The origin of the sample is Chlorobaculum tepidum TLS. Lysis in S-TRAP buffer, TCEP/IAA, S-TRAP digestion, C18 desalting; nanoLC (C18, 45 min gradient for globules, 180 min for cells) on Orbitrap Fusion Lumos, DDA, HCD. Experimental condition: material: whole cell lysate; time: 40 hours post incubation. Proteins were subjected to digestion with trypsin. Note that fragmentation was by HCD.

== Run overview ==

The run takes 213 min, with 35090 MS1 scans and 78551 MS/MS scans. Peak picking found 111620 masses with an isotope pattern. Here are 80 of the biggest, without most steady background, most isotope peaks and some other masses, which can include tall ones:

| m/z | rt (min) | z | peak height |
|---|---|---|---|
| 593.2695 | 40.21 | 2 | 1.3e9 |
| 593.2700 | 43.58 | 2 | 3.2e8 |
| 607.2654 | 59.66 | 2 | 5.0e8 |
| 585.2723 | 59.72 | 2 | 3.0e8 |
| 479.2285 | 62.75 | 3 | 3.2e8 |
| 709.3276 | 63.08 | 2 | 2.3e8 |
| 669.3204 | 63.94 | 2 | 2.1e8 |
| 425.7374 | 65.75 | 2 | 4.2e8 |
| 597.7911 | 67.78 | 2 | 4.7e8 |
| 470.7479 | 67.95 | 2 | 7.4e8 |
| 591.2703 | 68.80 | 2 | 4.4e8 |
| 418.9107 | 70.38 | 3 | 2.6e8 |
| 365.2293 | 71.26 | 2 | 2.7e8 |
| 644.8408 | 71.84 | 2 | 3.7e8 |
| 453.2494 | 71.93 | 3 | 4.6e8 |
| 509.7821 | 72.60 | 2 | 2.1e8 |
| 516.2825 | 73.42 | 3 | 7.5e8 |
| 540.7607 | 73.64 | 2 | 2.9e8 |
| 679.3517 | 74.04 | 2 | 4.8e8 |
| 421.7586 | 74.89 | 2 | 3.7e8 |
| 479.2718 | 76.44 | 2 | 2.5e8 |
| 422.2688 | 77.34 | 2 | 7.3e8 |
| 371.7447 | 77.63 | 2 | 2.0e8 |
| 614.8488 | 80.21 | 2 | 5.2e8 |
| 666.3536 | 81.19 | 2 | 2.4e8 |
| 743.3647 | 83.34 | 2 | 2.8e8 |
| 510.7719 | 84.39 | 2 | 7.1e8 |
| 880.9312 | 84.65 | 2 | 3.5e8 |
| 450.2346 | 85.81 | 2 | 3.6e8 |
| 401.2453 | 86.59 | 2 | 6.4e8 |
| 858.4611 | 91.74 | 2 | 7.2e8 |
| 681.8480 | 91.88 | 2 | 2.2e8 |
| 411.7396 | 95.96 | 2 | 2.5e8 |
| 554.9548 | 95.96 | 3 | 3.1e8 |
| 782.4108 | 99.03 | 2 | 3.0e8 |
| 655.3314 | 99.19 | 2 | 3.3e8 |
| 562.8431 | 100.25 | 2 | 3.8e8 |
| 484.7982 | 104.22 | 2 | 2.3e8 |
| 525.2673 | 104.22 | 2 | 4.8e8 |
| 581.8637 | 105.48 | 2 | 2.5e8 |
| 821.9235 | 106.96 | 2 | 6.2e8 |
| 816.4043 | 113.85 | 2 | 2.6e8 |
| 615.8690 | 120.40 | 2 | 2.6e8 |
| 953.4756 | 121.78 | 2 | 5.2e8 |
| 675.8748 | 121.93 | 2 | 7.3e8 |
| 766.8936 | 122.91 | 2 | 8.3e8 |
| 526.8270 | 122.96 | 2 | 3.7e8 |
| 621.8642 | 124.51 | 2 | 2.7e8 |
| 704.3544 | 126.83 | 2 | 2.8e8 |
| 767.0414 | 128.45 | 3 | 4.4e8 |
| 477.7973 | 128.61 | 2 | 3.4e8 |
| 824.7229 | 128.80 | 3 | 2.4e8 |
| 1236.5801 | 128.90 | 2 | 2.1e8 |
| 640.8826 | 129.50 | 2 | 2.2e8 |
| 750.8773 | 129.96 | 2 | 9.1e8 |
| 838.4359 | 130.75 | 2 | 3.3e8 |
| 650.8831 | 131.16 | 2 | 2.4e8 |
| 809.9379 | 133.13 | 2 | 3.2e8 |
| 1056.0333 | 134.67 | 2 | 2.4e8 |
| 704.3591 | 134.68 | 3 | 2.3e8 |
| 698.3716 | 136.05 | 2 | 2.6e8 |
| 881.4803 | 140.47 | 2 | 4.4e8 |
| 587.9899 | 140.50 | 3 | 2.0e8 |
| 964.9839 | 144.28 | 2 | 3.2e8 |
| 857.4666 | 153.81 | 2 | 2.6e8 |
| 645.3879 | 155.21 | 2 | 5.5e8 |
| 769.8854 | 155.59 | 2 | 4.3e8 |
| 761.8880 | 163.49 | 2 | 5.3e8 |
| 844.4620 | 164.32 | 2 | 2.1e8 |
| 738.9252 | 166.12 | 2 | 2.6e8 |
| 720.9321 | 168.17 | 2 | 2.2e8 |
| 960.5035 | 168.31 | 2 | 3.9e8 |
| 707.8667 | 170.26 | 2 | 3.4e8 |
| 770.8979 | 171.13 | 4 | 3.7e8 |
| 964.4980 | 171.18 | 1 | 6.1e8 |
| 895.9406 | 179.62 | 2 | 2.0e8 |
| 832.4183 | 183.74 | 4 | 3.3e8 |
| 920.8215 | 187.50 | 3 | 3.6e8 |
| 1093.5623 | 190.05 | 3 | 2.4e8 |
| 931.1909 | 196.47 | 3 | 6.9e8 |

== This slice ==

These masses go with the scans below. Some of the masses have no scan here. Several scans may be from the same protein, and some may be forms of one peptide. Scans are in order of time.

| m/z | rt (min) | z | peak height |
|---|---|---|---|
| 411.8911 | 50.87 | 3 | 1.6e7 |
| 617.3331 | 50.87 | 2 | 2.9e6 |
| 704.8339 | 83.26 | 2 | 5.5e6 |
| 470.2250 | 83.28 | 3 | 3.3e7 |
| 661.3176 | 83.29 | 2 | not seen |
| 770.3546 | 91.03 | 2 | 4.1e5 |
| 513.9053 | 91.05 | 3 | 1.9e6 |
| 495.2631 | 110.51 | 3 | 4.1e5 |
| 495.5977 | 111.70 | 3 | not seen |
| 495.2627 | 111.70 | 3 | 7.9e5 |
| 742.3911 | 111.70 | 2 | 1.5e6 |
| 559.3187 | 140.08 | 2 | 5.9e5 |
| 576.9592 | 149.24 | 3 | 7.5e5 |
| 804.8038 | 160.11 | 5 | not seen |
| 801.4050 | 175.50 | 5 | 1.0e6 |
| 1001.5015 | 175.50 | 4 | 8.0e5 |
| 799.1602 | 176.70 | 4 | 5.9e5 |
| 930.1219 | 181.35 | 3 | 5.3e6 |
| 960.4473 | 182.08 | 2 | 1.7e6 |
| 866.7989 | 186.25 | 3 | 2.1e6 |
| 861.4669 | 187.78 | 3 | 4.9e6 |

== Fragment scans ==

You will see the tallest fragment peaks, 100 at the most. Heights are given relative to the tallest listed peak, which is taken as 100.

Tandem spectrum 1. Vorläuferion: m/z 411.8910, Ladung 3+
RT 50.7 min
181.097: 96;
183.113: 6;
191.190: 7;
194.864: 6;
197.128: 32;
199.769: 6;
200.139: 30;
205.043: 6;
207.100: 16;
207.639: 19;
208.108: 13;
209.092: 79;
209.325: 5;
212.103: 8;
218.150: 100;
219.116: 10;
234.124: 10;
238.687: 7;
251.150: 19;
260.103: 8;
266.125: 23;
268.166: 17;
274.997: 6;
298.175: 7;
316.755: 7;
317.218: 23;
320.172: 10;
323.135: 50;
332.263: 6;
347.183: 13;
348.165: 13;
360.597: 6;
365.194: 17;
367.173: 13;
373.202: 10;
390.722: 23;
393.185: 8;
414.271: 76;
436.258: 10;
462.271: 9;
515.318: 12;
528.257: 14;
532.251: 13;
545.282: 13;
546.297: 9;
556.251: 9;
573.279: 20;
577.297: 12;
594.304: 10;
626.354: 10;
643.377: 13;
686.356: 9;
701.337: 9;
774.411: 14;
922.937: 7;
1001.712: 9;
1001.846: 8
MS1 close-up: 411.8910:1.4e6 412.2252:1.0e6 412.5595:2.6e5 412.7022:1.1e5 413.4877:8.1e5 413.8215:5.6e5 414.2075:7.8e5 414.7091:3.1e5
Assignment: EPNLHQTPVAK
Certainty: 99%
Source protein: Bacteriochlorophyllide d C-20 methyltransferase (bchU, Q8KGE0)
Assignments: 218.150 y2, 209.092 b2-H2O, 414.271 y4, 323.135 b3-H2O, 197.128 int PV, 200.139 y2-H2O, 317.218 y3, 390.722 y7(2+), 266.125 int HQ, 573.279 b5-H2O, 251.150 int LH, 207.639 y4(2+), 365.194 int NLH, 268.166 int PVA, 367.173 int HQT, 643.377 y6, 515.318 y5, 626.354 y6-NH3, 701.337 b6-H2O, 212.103 int PN, 298.175 int TPV

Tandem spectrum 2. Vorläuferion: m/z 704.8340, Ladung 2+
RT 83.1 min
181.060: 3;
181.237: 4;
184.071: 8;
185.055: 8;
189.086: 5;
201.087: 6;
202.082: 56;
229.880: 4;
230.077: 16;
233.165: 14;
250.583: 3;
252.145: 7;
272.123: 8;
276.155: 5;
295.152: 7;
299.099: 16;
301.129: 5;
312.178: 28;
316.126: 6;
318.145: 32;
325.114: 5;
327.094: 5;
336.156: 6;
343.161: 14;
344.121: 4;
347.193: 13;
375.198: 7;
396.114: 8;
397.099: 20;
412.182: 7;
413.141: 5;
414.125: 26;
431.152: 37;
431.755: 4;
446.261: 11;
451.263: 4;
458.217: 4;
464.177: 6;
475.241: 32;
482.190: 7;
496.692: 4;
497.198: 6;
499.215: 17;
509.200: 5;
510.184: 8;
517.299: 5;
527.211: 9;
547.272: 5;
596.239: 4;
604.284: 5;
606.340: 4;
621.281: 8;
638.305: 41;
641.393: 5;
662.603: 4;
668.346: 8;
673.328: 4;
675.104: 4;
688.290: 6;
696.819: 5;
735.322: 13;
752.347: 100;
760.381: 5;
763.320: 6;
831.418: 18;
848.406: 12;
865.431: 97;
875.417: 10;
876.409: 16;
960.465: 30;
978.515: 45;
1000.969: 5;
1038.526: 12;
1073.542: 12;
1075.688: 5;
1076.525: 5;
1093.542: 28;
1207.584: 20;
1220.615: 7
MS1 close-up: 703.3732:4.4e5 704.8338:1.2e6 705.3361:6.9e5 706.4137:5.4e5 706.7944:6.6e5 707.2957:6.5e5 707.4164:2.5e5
Assignment: SNNDLLNYYHR
Certainty: 99%
Source protein: Bacteriochlorophyllide d C-20 methyltransferase (bchU, Q8KGE0)
Assignments: 752.347 y5, 865.431 y6, 202.082 b2, 978.515 y7, 638.305 y4, 431.152 b4, 475.241 y3, 312.178 y2, 1093.542 y8, 414.125 b4-NH3, 1207.584 y9, 230.077 int ND, 299.099 b3-NH3, 343.161 int NDL, 735.322 y5-NH3, 848.406 y6-NH3, 527.211 b5-NH3, 621.281 y4-NH3, 185.055 b2-NH3, 184.071 b2-H2O, 295.152 y2-NH3, 316.126 b3, 547.272 y8(2+), 413.141 b4-H2O, 1076.525 y8-NH3, 301.129 int YH, 344.121 int NND, 458.217 y3-NH3
Another precursor seems to contribute: STFIEANEAVAEK, charge 2, m/z 704.85; its peaks: 189.086 b2, 276.155 y2, 336.156 b3, 347.193 y3, 446.261 y4, 517.299 y5, 760.381 y7, 831.418 y8, 960.465 y9, 1073.542 y10, 1220.615 y11

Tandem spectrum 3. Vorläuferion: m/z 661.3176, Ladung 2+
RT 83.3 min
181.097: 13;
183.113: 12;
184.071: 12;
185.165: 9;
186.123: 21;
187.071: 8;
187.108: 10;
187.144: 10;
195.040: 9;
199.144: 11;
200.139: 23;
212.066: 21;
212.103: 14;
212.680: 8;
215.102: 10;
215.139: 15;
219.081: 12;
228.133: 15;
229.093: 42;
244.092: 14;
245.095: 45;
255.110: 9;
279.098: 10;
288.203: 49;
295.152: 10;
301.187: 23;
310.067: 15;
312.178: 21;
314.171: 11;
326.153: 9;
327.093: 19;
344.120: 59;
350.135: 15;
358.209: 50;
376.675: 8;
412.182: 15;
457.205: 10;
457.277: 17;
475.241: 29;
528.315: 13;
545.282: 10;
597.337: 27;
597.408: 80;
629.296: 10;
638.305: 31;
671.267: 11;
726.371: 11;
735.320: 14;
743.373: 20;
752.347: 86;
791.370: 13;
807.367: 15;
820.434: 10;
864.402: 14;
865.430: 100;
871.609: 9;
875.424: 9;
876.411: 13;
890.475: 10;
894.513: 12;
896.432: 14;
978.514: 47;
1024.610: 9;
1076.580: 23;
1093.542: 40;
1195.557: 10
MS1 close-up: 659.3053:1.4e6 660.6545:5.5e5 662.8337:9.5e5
Compared with scan 2, this peptide measures about 87.03 Da lighter. The peaks in common include scan 2's y2, y3, y4, y5, y6, y7 and y8. Moved by the same mass: that scan's b3 to 229.093 (b2 here), b4 to 344.120 (b3 here).
Assignment: NNDLLNYYHR
Certainty: 99%
Source protein: Bacteriochlorophyllide d C-20 methyltransferase (bchU, Q8KGE0)
Assignments: 865.430 y6, 752.347 y5, 344.120 b3, 978.514 y7, 229.093 b2, 1093.542 y8, 638.305 y4, 475.241 y3, 312.178 y2, 212.066 b2-NH3, 327.093 b3-NH3, 735.320 y5-NH3, 457.205 b4, 295.152 y2-NH3, 376.675 y5(2+)

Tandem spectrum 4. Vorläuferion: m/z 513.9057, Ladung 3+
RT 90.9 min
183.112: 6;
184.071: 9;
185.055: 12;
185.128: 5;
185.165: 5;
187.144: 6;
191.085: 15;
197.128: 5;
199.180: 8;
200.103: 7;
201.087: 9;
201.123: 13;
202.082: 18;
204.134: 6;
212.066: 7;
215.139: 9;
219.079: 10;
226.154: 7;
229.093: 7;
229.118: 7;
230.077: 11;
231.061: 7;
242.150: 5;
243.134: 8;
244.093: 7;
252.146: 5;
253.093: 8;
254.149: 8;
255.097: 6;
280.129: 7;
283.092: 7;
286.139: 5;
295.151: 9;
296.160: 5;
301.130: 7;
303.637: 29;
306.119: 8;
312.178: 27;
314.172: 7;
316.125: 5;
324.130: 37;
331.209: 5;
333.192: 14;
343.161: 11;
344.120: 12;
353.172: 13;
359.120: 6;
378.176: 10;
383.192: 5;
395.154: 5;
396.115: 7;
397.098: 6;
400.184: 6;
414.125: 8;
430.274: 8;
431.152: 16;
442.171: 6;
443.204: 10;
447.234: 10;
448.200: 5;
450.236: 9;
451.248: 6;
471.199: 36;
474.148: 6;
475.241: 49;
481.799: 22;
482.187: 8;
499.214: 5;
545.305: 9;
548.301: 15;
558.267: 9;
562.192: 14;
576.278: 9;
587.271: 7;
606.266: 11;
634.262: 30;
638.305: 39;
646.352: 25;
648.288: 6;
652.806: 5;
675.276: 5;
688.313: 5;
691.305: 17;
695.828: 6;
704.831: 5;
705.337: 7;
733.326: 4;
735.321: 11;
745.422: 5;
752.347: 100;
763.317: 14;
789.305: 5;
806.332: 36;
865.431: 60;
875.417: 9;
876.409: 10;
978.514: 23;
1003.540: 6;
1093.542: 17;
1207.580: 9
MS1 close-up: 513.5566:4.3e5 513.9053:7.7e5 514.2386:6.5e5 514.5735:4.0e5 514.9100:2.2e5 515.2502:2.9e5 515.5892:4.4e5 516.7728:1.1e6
Against scan 2, the neutral mass is about 131.04 Da heavier. The peaks in common include scan 2's y2, y3, y4, y5, y6, y7, y8 and y9. Moved by the same mass: scan 2's b4 to 562.192 (b5 here).
Assignment: MSNNDLLNYYHR
Certainty: 99%
Source protein: Bacteriochlorophyllide d C-20 methyltransferase (bchU, Q8KGE0)
Assignments: 752.347 y5, 865.431 y6, 475.241 y3, 638.305 y4, 312.178 y2, 978.514 y7, 1093.542 y8, 431.152 int SNND, 191.085 a2, 562.192 b5, 344.120 int NND, 343.161 int NDL, 735.321 y5-NH3, 219.079 b2, 1207.580 y9, 295.151 y2-NH3, 705.337 y11(2+) iso1, 695.828 y11-H2O(2+), 316.125 int SNN, 704.831 y11(2+), 652.806 y10-NH3(2+), 675.276 b6
Another precursor seems to contribute: ADHFYVDDENWK, charge 3, m/z 513.56; its peaks: 324.130 b3, 333.192 y2, 447.234 y3, 471.199 b4, 576.278 y4, 634.262 b5, 691.305 y5, 733.326 b6, 806.332 y6

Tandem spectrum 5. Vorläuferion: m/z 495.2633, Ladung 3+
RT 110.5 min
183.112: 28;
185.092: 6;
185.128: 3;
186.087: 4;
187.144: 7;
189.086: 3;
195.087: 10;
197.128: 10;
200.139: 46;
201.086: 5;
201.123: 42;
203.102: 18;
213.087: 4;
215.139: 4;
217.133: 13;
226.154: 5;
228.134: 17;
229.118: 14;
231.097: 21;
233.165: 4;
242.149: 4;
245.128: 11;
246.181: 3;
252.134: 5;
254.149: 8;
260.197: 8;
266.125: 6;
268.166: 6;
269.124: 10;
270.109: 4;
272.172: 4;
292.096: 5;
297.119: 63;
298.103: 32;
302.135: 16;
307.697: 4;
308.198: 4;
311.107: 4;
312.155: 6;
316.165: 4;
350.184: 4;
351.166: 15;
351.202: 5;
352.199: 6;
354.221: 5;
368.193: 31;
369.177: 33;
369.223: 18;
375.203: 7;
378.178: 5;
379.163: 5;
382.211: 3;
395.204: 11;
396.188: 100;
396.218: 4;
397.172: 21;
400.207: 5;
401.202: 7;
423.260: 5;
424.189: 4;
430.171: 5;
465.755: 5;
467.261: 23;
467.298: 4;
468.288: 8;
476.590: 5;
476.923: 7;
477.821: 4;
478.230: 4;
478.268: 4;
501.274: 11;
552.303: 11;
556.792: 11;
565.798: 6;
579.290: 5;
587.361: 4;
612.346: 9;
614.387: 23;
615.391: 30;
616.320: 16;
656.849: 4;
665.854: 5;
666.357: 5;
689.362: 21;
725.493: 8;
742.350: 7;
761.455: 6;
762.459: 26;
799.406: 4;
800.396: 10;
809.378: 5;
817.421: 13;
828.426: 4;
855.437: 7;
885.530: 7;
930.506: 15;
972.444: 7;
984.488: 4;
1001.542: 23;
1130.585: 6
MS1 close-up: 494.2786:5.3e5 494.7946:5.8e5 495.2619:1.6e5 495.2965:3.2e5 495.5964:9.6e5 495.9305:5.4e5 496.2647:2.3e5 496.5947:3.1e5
Assignment: DLATLAADTGSVPPR
Certainty: 90%
Source protein: Bacteriochlorophyllide d C-20 methyltransferase (bchU, Q8KGE0)
Assignments: 201.123 a2, 369.223 y3, 229.118 b2, 612.346 y6, 468.288 y4, 401.202 b4, 352.199 y3-NH3, 828.426 y8, 272.172 y2
Another precursor seems to contribute: GPVTEALQHEYLK, charge 3, m/z 495.60; its peaks: 254.149 b3, 260.197 y2, 423.260 y3, 552.303 y4, 689.362 y5, 817.421 y6, 930.506 y7, 1001.542 y8, 1130.585 y9

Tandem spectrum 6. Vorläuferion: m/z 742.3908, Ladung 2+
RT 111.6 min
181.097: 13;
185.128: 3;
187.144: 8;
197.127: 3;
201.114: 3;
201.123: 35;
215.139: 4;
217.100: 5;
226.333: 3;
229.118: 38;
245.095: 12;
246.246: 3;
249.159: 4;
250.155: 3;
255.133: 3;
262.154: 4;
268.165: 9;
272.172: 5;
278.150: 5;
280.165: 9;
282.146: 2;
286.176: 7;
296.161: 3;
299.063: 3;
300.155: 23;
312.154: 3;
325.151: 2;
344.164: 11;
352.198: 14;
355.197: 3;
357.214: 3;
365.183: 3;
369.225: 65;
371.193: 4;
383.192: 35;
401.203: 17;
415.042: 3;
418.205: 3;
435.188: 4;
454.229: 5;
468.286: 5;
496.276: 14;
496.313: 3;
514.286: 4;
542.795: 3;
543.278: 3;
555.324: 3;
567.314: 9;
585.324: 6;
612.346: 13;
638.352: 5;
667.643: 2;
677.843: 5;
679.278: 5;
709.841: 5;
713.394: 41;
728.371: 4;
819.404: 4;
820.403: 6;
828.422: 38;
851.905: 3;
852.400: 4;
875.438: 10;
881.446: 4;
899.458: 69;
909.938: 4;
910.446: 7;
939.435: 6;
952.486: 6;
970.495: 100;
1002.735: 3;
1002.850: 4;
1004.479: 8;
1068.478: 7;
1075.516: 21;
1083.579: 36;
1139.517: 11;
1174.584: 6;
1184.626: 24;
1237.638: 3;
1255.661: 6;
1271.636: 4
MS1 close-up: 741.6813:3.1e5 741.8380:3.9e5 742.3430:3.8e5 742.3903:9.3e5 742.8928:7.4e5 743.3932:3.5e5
Same neutral mass as scan 5, at another charge. Recurring here: scan 5's b2, b4, y2, y3, y6 and y8.
Assignment: DLATLAADTGSVPPR
Certainty: 99%
Source protein: Bacteriochlorophyllide d C-20 methyltransferase (bchU, Q8KGE0)
Assignments: 970.495 y10, 899.458 y9, 369.225 y3, 713.394 y7, 828.422 y8, 229.118 b2, 1083.579 y11, 201.123 a2, 383.192 b4-H2O, 1184.626 y12, 300.155 b3, 401.203 b4, 352.198 y3-NH3, 496.276 b5-H2O, 612.346 y6, 268.165 int LAT-H2O, 567.314 b6-H2O, 187.144 int TL-CO, 286.176 int LAT, 1255.661 y13, 585.324 b6, 952.486 y10-H2O, 272.172 y2, 638.352 b7-H2O, 514.286 b5, 371.193 int LAAD, 881.446 y9-H2O, 215.139 int TL, 197.127 int VP, 357.214 int ATLA, 555.324 y5, 185.128 int LA, 282.146 b3-H2O
Another precursor seems to contribute: M[+15.9949]PVAEFLNM[+15.9949]ENR, charge 2, m/z 741.84; its peaks: 245.095 b2, 344.164 b3, 418.205 y3, 679.278 y5, 939.435 y7, 1068.478 y8, 1139.517 y9

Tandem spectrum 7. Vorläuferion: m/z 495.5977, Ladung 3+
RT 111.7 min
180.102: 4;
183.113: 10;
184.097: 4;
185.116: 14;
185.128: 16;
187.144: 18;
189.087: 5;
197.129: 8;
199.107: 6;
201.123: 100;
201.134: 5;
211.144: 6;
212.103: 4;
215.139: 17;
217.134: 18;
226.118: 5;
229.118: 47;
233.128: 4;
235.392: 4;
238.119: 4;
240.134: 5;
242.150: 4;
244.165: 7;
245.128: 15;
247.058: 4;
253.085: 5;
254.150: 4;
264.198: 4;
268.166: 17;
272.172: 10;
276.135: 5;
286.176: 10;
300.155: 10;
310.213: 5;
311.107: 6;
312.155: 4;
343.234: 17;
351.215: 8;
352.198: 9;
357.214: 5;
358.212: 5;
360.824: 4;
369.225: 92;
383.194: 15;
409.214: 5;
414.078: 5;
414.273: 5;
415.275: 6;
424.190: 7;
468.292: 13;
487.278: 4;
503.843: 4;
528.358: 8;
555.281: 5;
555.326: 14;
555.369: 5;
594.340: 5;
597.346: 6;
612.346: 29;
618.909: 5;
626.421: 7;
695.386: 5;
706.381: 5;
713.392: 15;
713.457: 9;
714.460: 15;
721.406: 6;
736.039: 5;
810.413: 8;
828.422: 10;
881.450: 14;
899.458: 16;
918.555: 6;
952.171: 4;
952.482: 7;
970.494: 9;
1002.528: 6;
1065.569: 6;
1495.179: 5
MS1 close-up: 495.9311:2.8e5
Assignment: DLATLAADTGSVPPR via the M+1 peak
Certainty: 99%
Source protein: Bacteriochlorophyllide d C-20 methyltransferase (bchU, Q8KGE0)
Assignments: 201.123 a2, 369.225 y3, 229.118 b2, 612.346 y6, 187.144 int TL-CO, 215.139 int TL, 268.166 int LAT-H2O, 185.128 int LA, 899.458 y9, 383.194 b4-H2O, 713.392 y7, 555.326 y5, 881.450 y9-H2O, 185.116 y3(2+), 468.292 y4, 300.155 b3, 286.176 int LAT, 272.172 y2, 828.422 y8, 352.198 y3-NH3, 970.494 y10, 197.129 int VP, 810.413 y8-H2O, 351.215 y3-H2O, 952.482 y10-H2O, 1065.569 y11-H2O, 594.340 y6-H2O, 357.214 int ATLA, 695.386 y7-H2O

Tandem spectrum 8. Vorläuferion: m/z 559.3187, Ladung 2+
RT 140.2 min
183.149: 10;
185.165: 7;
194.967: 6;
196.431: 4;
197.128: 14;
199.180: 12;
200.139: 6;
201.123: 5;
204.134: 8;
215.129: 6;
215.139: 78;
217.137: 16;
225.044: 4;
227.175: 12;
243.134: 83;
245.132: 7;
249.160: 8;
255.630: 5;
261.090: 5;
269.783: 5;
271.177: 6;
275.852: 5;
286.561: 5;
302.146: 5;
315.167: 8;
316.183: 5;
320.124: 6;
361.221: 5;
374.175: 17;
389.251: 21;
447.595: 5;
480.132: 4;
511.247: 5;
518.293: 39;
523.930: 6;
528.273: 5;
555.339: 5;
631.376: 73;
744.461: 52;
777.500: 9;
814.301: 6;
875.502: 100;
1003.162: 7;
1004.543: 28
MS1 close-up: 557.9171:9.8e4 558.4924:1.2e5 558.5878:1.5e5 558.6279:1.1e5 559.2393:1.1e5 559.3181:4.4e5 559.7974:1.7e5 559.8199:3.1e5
Assignment: LEMLLETLR
Certainty: 99%
Source protein: Bacteriochlorophyllide d C-20 methyltransferase (bchU, Q8KGE0)
Assignments: 875.502 y7, 243.134 b2, 215.139 a2, 631.376 y5, 744.461 y6, 518.293 y4, 1004.543 y8, 389.251 y3, 374.175 b3, 217.137 int ML-CO, 227.175 int LL, 199.180 int LL-CO, 245.132 int ML, 271.177 y2-NH3, 261.090 int EM

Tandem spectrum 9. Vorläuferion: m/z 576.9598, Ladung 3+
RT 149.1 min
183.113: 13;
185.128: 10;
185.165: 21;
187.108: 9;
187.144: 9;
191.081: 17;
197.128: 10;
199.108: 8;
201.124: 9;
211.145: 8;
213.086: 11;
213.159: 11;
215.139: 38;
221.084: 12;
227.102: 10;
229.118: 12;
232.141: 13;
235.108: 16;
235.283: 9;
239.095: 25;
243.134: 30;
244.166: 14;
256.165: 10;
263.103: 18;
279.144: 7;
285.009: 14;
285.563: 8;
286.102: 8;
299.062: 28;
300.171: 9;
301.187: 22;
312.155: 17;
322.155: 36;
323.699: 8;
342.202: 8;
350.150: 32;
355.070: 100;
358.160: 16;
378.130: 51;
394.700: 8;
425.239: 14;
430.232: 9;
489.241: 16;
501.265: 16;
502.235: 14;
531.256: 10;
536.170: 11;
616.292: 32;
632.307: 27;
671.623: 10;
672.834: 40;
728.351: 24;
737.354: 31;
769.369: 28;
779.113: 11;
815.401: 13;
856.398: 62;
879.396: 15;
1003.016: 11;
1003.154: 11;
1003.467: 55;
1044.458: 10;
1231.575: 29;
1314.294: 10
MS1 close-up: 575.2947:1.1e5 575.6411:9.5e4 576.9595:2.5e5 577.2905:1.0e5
Assignment: AAIELDLFSHMAEGPK
Certainty: 99%
Source protein: Bacteriochlorophyllide d C-20 methyltransferase (bchU, Q8KGE0)
Assignments: 856.398 y8, 1003.467 y9, 672.834 y12(2+), 616.292 y11(2+), 737.354 y13(2+), 1231.575 y11, 769.369 y7, 632.307 y6, 728.351 y13-H2O(2+), 301.187 y3, 501.265 y5, 358.160 int ELD, 502.235 y9(2+), 244.166 y2, 256.165 b3, 430.232 y4, 342.202 int LDL

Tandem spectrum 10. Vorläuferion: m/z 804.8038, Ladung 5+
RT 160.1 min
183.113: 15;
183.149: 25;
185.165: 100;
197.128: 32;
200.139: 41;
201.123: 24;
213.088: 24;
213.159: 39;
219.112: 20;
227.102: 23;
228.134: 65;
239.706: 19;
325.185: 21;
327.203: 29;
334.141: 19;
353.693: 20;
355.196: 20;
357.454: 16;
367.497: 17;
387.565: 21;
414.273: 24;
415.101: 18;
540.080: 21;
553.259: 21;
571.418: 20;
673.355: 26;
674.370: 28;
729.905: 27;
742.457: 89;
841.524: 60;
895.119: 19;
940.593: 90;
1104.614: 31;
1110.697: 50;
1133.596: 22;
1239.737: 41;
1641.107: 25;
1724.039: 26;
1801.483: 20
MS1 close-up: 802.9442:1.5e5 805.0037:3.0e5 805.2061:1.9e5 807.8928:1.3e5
Assignment: VINLEDGKWSLTEFADYM[+15.9949]FSPTPKEPNLHQTPVAK via the M+1 peak
Certainty: 50%
Alternatives: VINLEDGKW[+15.9949]SLTEFADYMFSPTPKEPNLHQTPVAK via the M+1 peak 10%
The fragments leave the site open.
Source protein: Bacteriochlorophyllide d C-20 methyltransferase (bchU, Q8KGE0), if the peptide is right
Assignments for the first candidate: 185.165 a2, 200.139 y2-H2O, 213.159 b2, 1104.614 y10, 327.203 b3, 729.905 y13(2+), 414.273 y4, 201.123 y2-NH3, 325.185 int PNL, 355.196 int PKE, 334.141 int FAD

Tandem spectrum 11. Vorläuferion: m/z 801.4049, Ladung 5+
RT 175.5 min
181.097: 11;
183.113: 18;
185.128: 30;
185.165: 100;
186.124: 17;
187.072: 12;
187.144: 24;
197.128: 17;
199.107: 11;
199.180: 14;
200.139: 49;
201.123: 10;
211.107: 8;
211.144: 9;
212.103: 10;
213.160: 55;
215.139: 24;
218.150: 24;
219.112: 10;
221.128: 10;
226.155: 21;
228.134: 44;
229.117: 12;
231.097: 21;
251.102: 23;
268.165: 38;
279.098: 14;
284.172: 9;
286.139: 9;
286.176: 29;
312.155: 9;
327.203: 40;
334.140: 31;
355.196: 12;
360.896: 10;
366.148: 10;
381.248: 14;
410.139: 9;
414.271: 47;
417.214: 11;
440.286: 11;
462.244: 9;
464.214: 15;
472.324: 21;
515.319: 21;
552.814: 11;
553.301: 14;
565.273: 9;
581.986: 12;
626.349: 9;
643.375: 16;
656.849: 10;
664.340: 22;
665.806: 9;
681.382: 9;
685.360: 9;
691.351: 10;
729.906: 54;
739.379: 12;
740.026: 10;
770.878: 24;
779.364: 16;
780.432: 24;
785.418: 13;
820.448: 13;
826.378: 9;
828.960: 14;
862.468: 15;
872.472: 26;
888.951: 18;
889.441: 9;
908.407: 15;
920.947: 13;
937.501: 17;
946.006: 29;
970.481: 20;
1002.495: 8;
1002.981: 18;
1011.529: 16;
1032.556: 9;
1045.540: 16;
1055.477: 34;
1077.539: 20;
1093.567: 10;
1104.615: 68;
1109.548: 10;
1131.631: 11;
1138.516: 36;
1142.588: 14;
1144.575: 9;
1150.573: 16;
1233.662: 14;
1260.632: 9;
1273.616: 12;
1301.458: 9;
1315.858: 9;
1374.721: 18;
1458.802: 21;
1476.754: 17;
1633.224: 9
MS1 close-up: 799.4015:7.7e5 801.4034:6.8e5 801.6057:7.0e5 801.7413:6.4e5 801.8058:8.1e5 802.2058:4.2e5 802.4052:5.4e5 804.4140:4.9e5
Compared with scan 1, the neutral mass is about 2769.34 Da heavier. Shared peaks include scan 1's y2, y4, y5 and y6.
Assignment: VINLEDGKWSLTEFADYMFSPTPKEPNLHQTPVAK
Certainty: 99%
Source protein: Bacteriochlorophyllide d C-20 methyltransferase (bchU, Q8KGE0)
Assignments: 185.165 a2, 1104.615 y10, 213.160 b2, 729.906 y13(2+), 200.139 y2-H2O, 414.271 y4, 327.203 b3, 268.165 int PVA, 334.140 int FAD, 946.006 y17(2+), 872.472 y16(2+), 218.150 y2, 780.432 y7, 515.319 y5, 1458.802 y13, 937.501 y17-NH3(2+), 1150.573 y20(2+), 1011.529 y18(2+), 643.375 y6, 553.301 int PTPKE, 828.960 y15(2+), 1142.588 b10, 1233.662 y11, 820.448 y15-NH3(2+), 581.986 y16(3+), 355.196 int PKE, 552.814 y10(2+), 440.286 b4, 201.123 y2-NH3, 366.148 int MFS, 691.351 int PNLHQT, 626.349 y6-NH3, 286.139 int SPT, 681.382 y12(2+), 410.139 int DYM, 462.244 int PNLH

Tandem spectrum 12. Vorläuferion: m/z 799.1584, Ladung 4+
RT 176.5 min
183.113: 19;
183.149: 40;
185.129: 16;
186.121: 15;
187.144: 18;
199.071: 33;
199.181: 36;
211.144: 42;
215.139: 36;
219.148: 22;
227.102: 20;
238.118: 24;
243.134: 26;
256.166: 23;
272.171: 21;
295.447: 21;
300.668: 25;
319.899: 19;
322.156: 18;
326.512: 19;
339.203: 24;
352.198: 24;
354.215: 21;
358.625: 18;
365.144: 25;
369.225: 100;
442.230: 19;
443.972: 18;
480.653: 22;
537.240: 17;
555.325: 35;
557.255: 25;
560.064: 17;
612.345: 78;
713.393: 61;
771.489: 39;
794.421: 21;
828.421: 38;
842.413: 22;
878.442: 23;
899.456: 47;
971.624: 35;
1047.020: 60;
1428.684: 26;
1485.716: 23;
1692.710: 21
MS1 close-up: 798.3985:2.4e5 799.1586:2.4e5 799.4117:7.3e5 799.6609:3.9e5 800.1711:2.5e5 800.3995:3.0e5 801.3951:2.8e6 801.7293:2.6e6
Relative to scan 5, this peptide measures about 1709.84 Da heavier. Recurring here: scan 5's y2, y3, y6 and y8.
Assignment: AAIELDLFSHMAEGPKDLATLAADTGSVPPR
Certainty: 90%
Source protein: Bacteriochlorophyllide d C-20 methyltransferase (bchU, Q8KGE0)
Assignments: 369.225 y3, 612.345 y6, 713.393 y7, 1047.020 b20-H2O(2+), 899.456 y9, 828.421 y8, 555.325 y5, 1428.684 b13, 352.198 y3-NH3, 256.166 b3, 1485.716 b14, 272.171 y2

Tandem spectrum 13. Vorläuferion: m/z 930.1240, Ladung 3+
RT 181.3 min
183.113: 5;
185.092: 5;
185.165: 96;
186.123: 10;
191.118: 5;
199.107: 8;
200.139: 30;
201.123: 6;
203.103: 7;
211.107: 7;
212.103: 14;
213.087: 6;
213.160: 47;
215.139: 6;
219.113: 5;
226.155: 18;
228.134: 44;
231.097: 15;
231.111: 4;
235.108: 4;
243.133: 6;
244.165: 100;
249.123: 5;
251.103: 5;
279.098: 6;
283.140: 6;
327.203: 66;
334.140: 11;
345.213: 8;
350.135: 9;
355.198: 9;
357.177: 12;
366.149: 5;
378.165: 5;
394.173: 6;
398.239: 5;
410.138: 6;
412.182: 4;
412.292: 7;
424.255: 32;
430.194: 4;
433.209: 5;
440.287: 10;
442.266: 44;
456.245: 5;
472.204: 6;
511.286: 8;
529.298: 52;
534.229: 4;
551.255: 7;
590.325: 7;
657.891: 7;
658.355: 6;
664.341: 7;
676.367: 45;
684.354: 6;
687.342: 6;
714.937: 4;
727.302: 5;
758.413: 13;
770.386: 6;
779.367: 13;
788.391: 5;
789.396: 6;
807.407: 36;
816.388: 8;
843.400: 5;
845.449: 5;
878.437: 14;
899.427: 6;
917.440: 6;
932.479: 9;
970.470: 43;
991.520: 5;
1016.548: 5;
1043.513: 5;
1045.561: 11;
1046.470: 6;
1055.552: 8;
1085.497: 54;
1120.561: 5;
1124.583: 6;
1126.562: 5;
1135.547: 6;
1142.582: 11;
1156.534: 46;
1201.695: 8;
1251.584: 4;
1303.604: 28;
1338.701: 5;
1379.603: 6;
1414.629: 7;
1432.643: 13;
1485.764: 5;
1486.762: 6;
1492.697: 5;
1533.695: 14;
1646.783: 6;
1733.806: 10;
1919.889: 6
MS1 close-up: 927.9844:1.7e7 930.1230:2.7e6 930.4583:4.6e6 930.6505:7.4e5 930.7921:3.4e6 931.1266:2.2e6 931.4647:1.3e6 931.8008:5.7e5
Compared with scan 11, the neutral mass is about 1214.64 Da lighter. Recurring here: that scan's b2, b3, b4 and b10. Shifted by that mass: scan 11's y13 to 244.165 (y2 here).
Assignment: VINLEDGKWSLTEFADYMFSPTPK
Certainty: 99%
Source protein: Bacteriochlorophyllide d C-20 methyltransferase (bchU, Q8KGE0)
Assignments: 244.165 y2, 185.165 a2, 327.203 b3, 1085.497 y9, 529.298 y5, 213.160 b2, 1156.534 y10, 676.367 y6, 442.266 y4, 228.134 int IN, 970.470 y8, 807.407 y7, 424.255 y4-H2O, 200.139 int IN-CO, 1303.604 y11, 226.155 y2-H2O, 231.097 int TE, 1533.695 y13, 1432.643 y12, 357.177 int NLE, 334.140 int FAD, 1142.582 b10, 440.287 b4, 1733.806 y15, 186.123 int GK, 350.135 int ADY, 511.286 y5-H2O, 199.107 int PT, 1055.552 b9, 345.213 y3, 203.103 int TE-CO, 1414.629 y12-H2O, 412.292 a4, 472.204 int NLED, 201.123 int SL, 789.396 y7-H2O, 658.355 y6-H2O, 279.098 int DY, 243.133 int LE, 215.139 int LT, 1919.889 y16, 1124.583 b10-H2O, 410.138 int DYM, 1646.783 y14, 213.087 int TE-H2O, 684.354 b6, 1486.762 b13 iso1, 366.149 int MFS, 251.103 int DY-CO, 219.113 int FA, 185.092 int SP, 183.113 int SL-H2O, 191.118 int FA-CO, 378.165 int TEF, 1338.701 b12-H2O, 433.209 int FSPT, 1485.764 b13, 430.194 int EDGK, 235.108 int FS

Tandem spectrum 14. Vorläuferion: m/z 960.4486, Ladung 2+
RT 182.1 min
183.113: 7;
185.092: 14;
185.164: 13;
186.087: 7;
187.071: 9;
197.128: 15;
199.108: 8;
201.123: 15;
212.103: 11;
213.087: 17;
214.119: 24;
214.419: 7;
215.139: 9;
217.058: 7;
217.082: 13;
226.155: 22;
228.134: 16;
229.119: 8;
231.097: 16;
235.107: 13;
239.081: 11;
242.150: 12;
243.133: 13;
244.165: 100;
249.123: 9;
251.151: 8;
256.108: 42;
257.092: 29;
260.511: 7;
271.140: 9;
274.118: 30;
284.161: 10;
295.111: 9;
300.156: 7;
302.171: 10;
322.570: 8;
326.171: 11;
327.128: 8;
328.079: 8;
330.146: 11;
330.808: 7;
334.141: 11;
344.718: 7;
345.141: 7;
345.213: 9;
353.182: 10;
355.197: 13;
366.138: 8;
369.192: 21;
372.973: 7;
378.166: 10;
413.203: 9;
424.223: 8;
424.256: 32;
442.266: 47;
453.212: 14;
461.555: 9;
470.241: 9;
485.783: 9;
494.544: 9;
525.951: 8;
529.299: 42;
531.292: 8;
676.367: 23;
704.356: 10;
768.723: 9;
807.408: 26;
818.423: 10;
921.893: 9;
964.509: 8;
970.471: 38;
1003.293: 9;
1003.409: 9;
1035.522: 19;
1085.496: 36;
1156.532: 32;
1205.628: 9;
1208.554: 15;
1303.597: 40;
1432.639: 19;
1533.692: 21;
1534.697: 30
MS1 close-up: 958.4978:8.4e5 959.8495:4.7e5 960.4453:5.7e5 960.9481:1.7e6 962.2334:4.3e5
Compared with scan 13, the neutral mass is about 868.47 Da lighter. The peaks in common include scan 13's y6, y7, y8, y9, y10, y11, y12 and y13. Moved by the same mass: that scan's b10 to 274.118 (b2 here).
Assignment: WSLTEFADYMFSPTPK
Certainty: 99%
Source protein: Bacteriochlorophyllide d C-20 methyltransferase (bchU, Q8KGE0)
Assignments: 244.165 y2, 442.266 y4, 256.108 b2-H2O, 529.299 y5, 1303.597 y11, 970.471 y8, 1085.496 y9, 1156.532 y10, 424.256 y4-H2O, 274.118 b2, 1534.697 y13 iso1, 807.408 y7, 676.367 y6, 226.155 y2-H2O, 1533.692 y13, 369.192 b3-H2O, 1432.639 y12, 213.087 int TE-H2O, 231.097 int TE, 201.123 int SL, 197.128 int LT-H2O, 185.092 int SP, 235.107 int FS, 334.141 int FAD, 284.161 int SLT-H2O, 302.171 int SLT, 378.166 int TEF, 470.241 b4-H2O, 215.139 int LT, 345.213 y3, 187.071 int AD, 295.111 int YM, 199.108 int PT, 183.113 int SL-H2O

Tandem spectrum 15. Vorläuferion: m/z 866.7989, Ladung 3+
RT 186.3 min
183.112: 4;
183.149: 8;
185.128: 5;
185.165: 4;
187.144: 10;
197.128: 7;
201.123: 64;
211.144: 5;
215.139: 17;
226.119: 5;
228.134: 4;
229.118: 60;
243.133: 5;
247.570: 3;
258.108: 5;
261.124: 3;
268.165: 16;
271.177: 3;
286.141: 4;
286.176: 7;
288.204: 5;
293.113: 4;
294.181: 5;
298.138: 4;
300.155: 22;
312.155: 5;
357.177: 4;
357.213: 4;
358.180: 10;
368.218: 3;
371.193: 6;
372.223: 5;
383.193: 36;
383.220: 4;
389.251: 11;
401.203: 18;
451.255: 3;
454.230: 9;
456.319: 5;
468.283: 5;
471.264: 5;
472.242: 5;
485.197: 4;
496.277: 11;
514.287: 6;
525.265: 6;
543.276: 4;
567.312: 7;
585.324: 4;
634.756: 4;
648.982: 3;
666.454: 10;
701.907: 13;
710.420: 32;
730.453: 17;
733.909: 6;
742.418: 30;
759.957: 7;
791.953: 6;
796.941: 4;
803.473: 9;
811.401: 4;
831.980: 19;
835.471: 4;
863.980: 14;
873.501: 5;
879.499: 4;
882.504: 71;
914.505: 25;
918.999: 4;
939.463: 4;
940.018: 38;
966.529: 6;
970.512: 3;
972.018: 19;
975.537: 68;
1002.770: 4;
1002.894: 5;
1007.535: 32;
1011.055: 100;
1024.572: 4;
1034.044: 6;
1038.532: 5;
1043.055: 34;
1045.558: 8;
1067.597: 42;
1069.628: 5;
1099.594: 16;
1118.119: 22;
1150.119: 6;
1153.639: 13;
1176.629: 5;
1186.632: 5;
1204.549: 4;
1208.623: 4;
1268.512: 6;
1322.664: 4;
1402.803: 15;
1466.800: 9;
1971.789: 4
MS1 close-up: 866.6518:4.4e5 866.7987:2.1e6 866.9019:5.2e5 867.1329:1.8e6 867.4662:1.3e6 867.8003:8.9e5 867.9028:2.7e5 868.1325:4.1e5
Compared with scan 6, this peptide measures about 1114.61 Da heavier. Shared peaks include that scan's b2, b3, b4, b5 and b6.
Assignment: DLATLAADTGSVPPRLEM[+15.9949]LLETLR
Certainty: 98%
Source protein: Bacteriochlorophyllide d C-20 methyltransferase (bchU, Q8KGE0)
Assignments: 1011.055 y19-CH4SO(2+), 882.504 y16-CH4SO(2+), 975.537 y18-CH4SO(2+), 201.123 a2, 229.118 b2, 1067.597 y20-CH4SO(2+), 940.018 y17-CH4SO(2+), 383.193 b4-H2O, 1043.055 y19(2+), 710.420 y12-CH4SO(2+), 1007.535 y18(2+), 742.418 y12(2+), 914.505 y16(2+), 300.155 b3, 1118.119 y21-CH4SO(2+), 972.018 y17(2+), 831.980 y15-CH4SO(2+), 401.203 b4, 268.165 int LAT-H2O, 1099.594 y20(2+), 863.980 y15(2+), 389.251 y3, 496.277 b5-H2O, 1466.800 y12-NH3, 803.473 y14-CH4SO(2+), 286.176 int LAT, 567.312 y9(2+), 759.957 y13-CH4SO(2+), 1150.119 y21(2+), 1034.044 y19-H2O(2+), 733.909 y12-NH3(2+), 371.193 int LAAD, 514.287 b5, 791.953 y13(2+), 258.108 int AAD, 288.204 y2, 1069.628 y9-CH4SO, 372.223 y3-NH3, 294.181 int VPP, 1176.629 y22-H2O(2+), 835.471 y14(2+), 585.324 b6, 357.213 int ATLA, 271.177 y2-NH3

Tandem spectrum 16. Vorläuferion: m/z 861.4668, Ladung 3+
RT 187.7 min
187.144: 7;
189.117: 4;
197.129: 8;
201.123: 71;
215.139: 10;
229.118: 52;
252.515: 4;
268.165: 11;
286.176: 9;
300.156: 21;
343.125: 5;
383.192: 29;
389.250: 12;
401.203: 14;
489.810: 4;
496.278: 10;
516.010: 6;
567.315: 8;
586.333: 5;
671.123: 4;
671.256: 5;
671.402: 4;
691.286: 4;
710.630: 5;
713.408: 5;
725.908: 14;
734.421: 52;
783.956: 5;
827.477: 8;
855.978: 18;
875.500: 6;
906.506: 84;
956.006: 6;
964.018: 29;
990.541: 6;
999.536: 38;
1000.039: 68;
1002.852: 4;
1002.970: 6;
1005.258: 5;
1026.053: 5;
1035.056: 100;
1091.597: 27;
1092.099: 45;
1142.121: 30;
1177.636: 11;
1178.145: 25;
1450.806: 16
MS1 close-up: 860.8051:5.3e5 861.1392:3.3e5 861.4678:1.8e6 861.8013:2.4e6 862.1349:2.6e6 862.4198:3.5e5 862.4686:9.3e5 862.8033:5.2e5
Relative to scan 15, this peptide measures about 16.00 Da lighter. The peaks in common include scan 15's b2, b3, b4 and y3. Moved by the same mass, divided by the ion's charge: scan 15's y12(2+) to 734.421, y13(2+) to 783.956, y14(2+) to 827.477, y15(2+) to 855.978, y16(2+) to 906.506.
Assignment: DLATLAADTGSVPPRLEMLLETLR
Certainty: 99%
Source protein: Bacteriochlorophyllide d C-20 methyltransferase (bchU, Q8KGE0)
Assignments: 1035.056 y19(2+), 906.506 y16(2+), 201.123 a2, 1000.039 y18(2+) iso1, 734.421 y12(2+), 229.118 b2, 1092.099 y20(2+) iso1, 999.536 y18(2+), 1142.121 y21(2+), 964.018 y17(2+), 383.192 b4-H2O, 1091.597 y20(2+), 1178.145 y22(2+) iso1, 300.156 b3, 855.978 y15(2+), 1450.806 y12-NH3, 401.203 b4, 725.908 y12-NH3(2+), 389.250 y3, 268.165 int LAT-H2O, 1177.636 y22(2+), 215.139 int TL, 496.278 b5-H2O, 286.176 int LAT, 827.477 y14(2+), 197.129 int VP, 567.315 b6-H2O, 187.144 int TL-CO, 875.500 y7, 1026.053 y19-H2O(2+), 783.956 y13(2+)

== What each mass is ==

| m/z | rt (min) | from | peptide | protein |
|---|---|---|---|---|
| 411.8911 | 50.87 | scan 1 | EPNLHQTPVAK | bchU |
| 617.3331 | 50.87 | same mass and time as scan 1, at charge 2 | EPNLHQTPVAK | bchU |
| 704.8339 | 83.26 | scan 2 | SNNDLLNYYHR | bchU |
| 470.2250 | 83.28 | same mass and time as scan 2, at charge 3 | SNNDLLNYYHR | bchU |
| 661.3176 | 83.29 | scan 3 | NNDLLNYYHR | bchU |
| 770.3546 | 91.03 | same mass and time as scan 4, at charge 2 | MSNNDLLNYYHR | bchU |
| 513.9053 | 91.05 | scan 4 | MSNNDLLNYYHR | bchU |
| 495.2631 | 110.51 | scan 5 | DLATLAADTGSVPPR | bchU |
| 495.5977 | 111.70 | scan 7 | DLATLAADTGSVPPR via the M+1 peak | bchU |
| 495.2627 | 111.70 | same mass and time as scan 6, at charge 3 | DLATLAADTGSVPPR | bchU |
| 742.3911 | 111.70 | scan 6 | DLATLAADTGSVPPR | bchU |
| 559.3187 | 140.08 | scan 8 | LEMLLETLR | bchU |
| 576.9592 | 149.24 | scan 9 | AAIELDLFSHMAEGPK | bchU |
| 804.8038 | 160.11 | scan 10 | VINLEDGKWSLTEFADYM[+15.9949]FSPTPKEPNLHQTPVAK via the M+1 peak (only a guess) | bchU, if the peptide is right |
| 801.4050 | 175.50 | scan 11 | VINLEDGKWSLTEFADYMFSPTPKEPNLHQTPVAK | bchU |
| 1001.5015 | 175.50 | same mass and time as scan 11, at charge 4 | VINLEDGKWSLTEFADYMFSPTPKEPNLHQTPVAK | bchU |
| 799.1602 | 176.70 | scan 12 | AAIELDLFSHMAEGPKDLATLAADTGSVPPR | bchU |
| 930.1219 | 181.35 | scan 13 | VINLEDGKWSLTEFADYMFSPTPK | bchU |
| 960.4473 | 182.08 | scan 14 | WSLTEFADYMFSPTPK | bchU |
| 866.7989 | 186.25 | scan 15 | DLATLAADTGSVPPRLEM[+15.9949]LLETLR | bchU |
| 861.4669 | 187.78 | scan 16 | DLATLAADTGSVPPRLEMLLETLR | bchU |

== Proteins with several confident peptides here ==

- Scans 1, 2, 3, 4, 5, 6, 7, 8, 9, 11, 12, 13, 14, 15 and 16: 12 peptides of Bacteriochlorophyllide d C-20 methyltransferase (bchU, Q8KGE0). These scans cover residues 1-12, 29-68 and 72-106 of its 338 residues. Scan 10 may belong here too.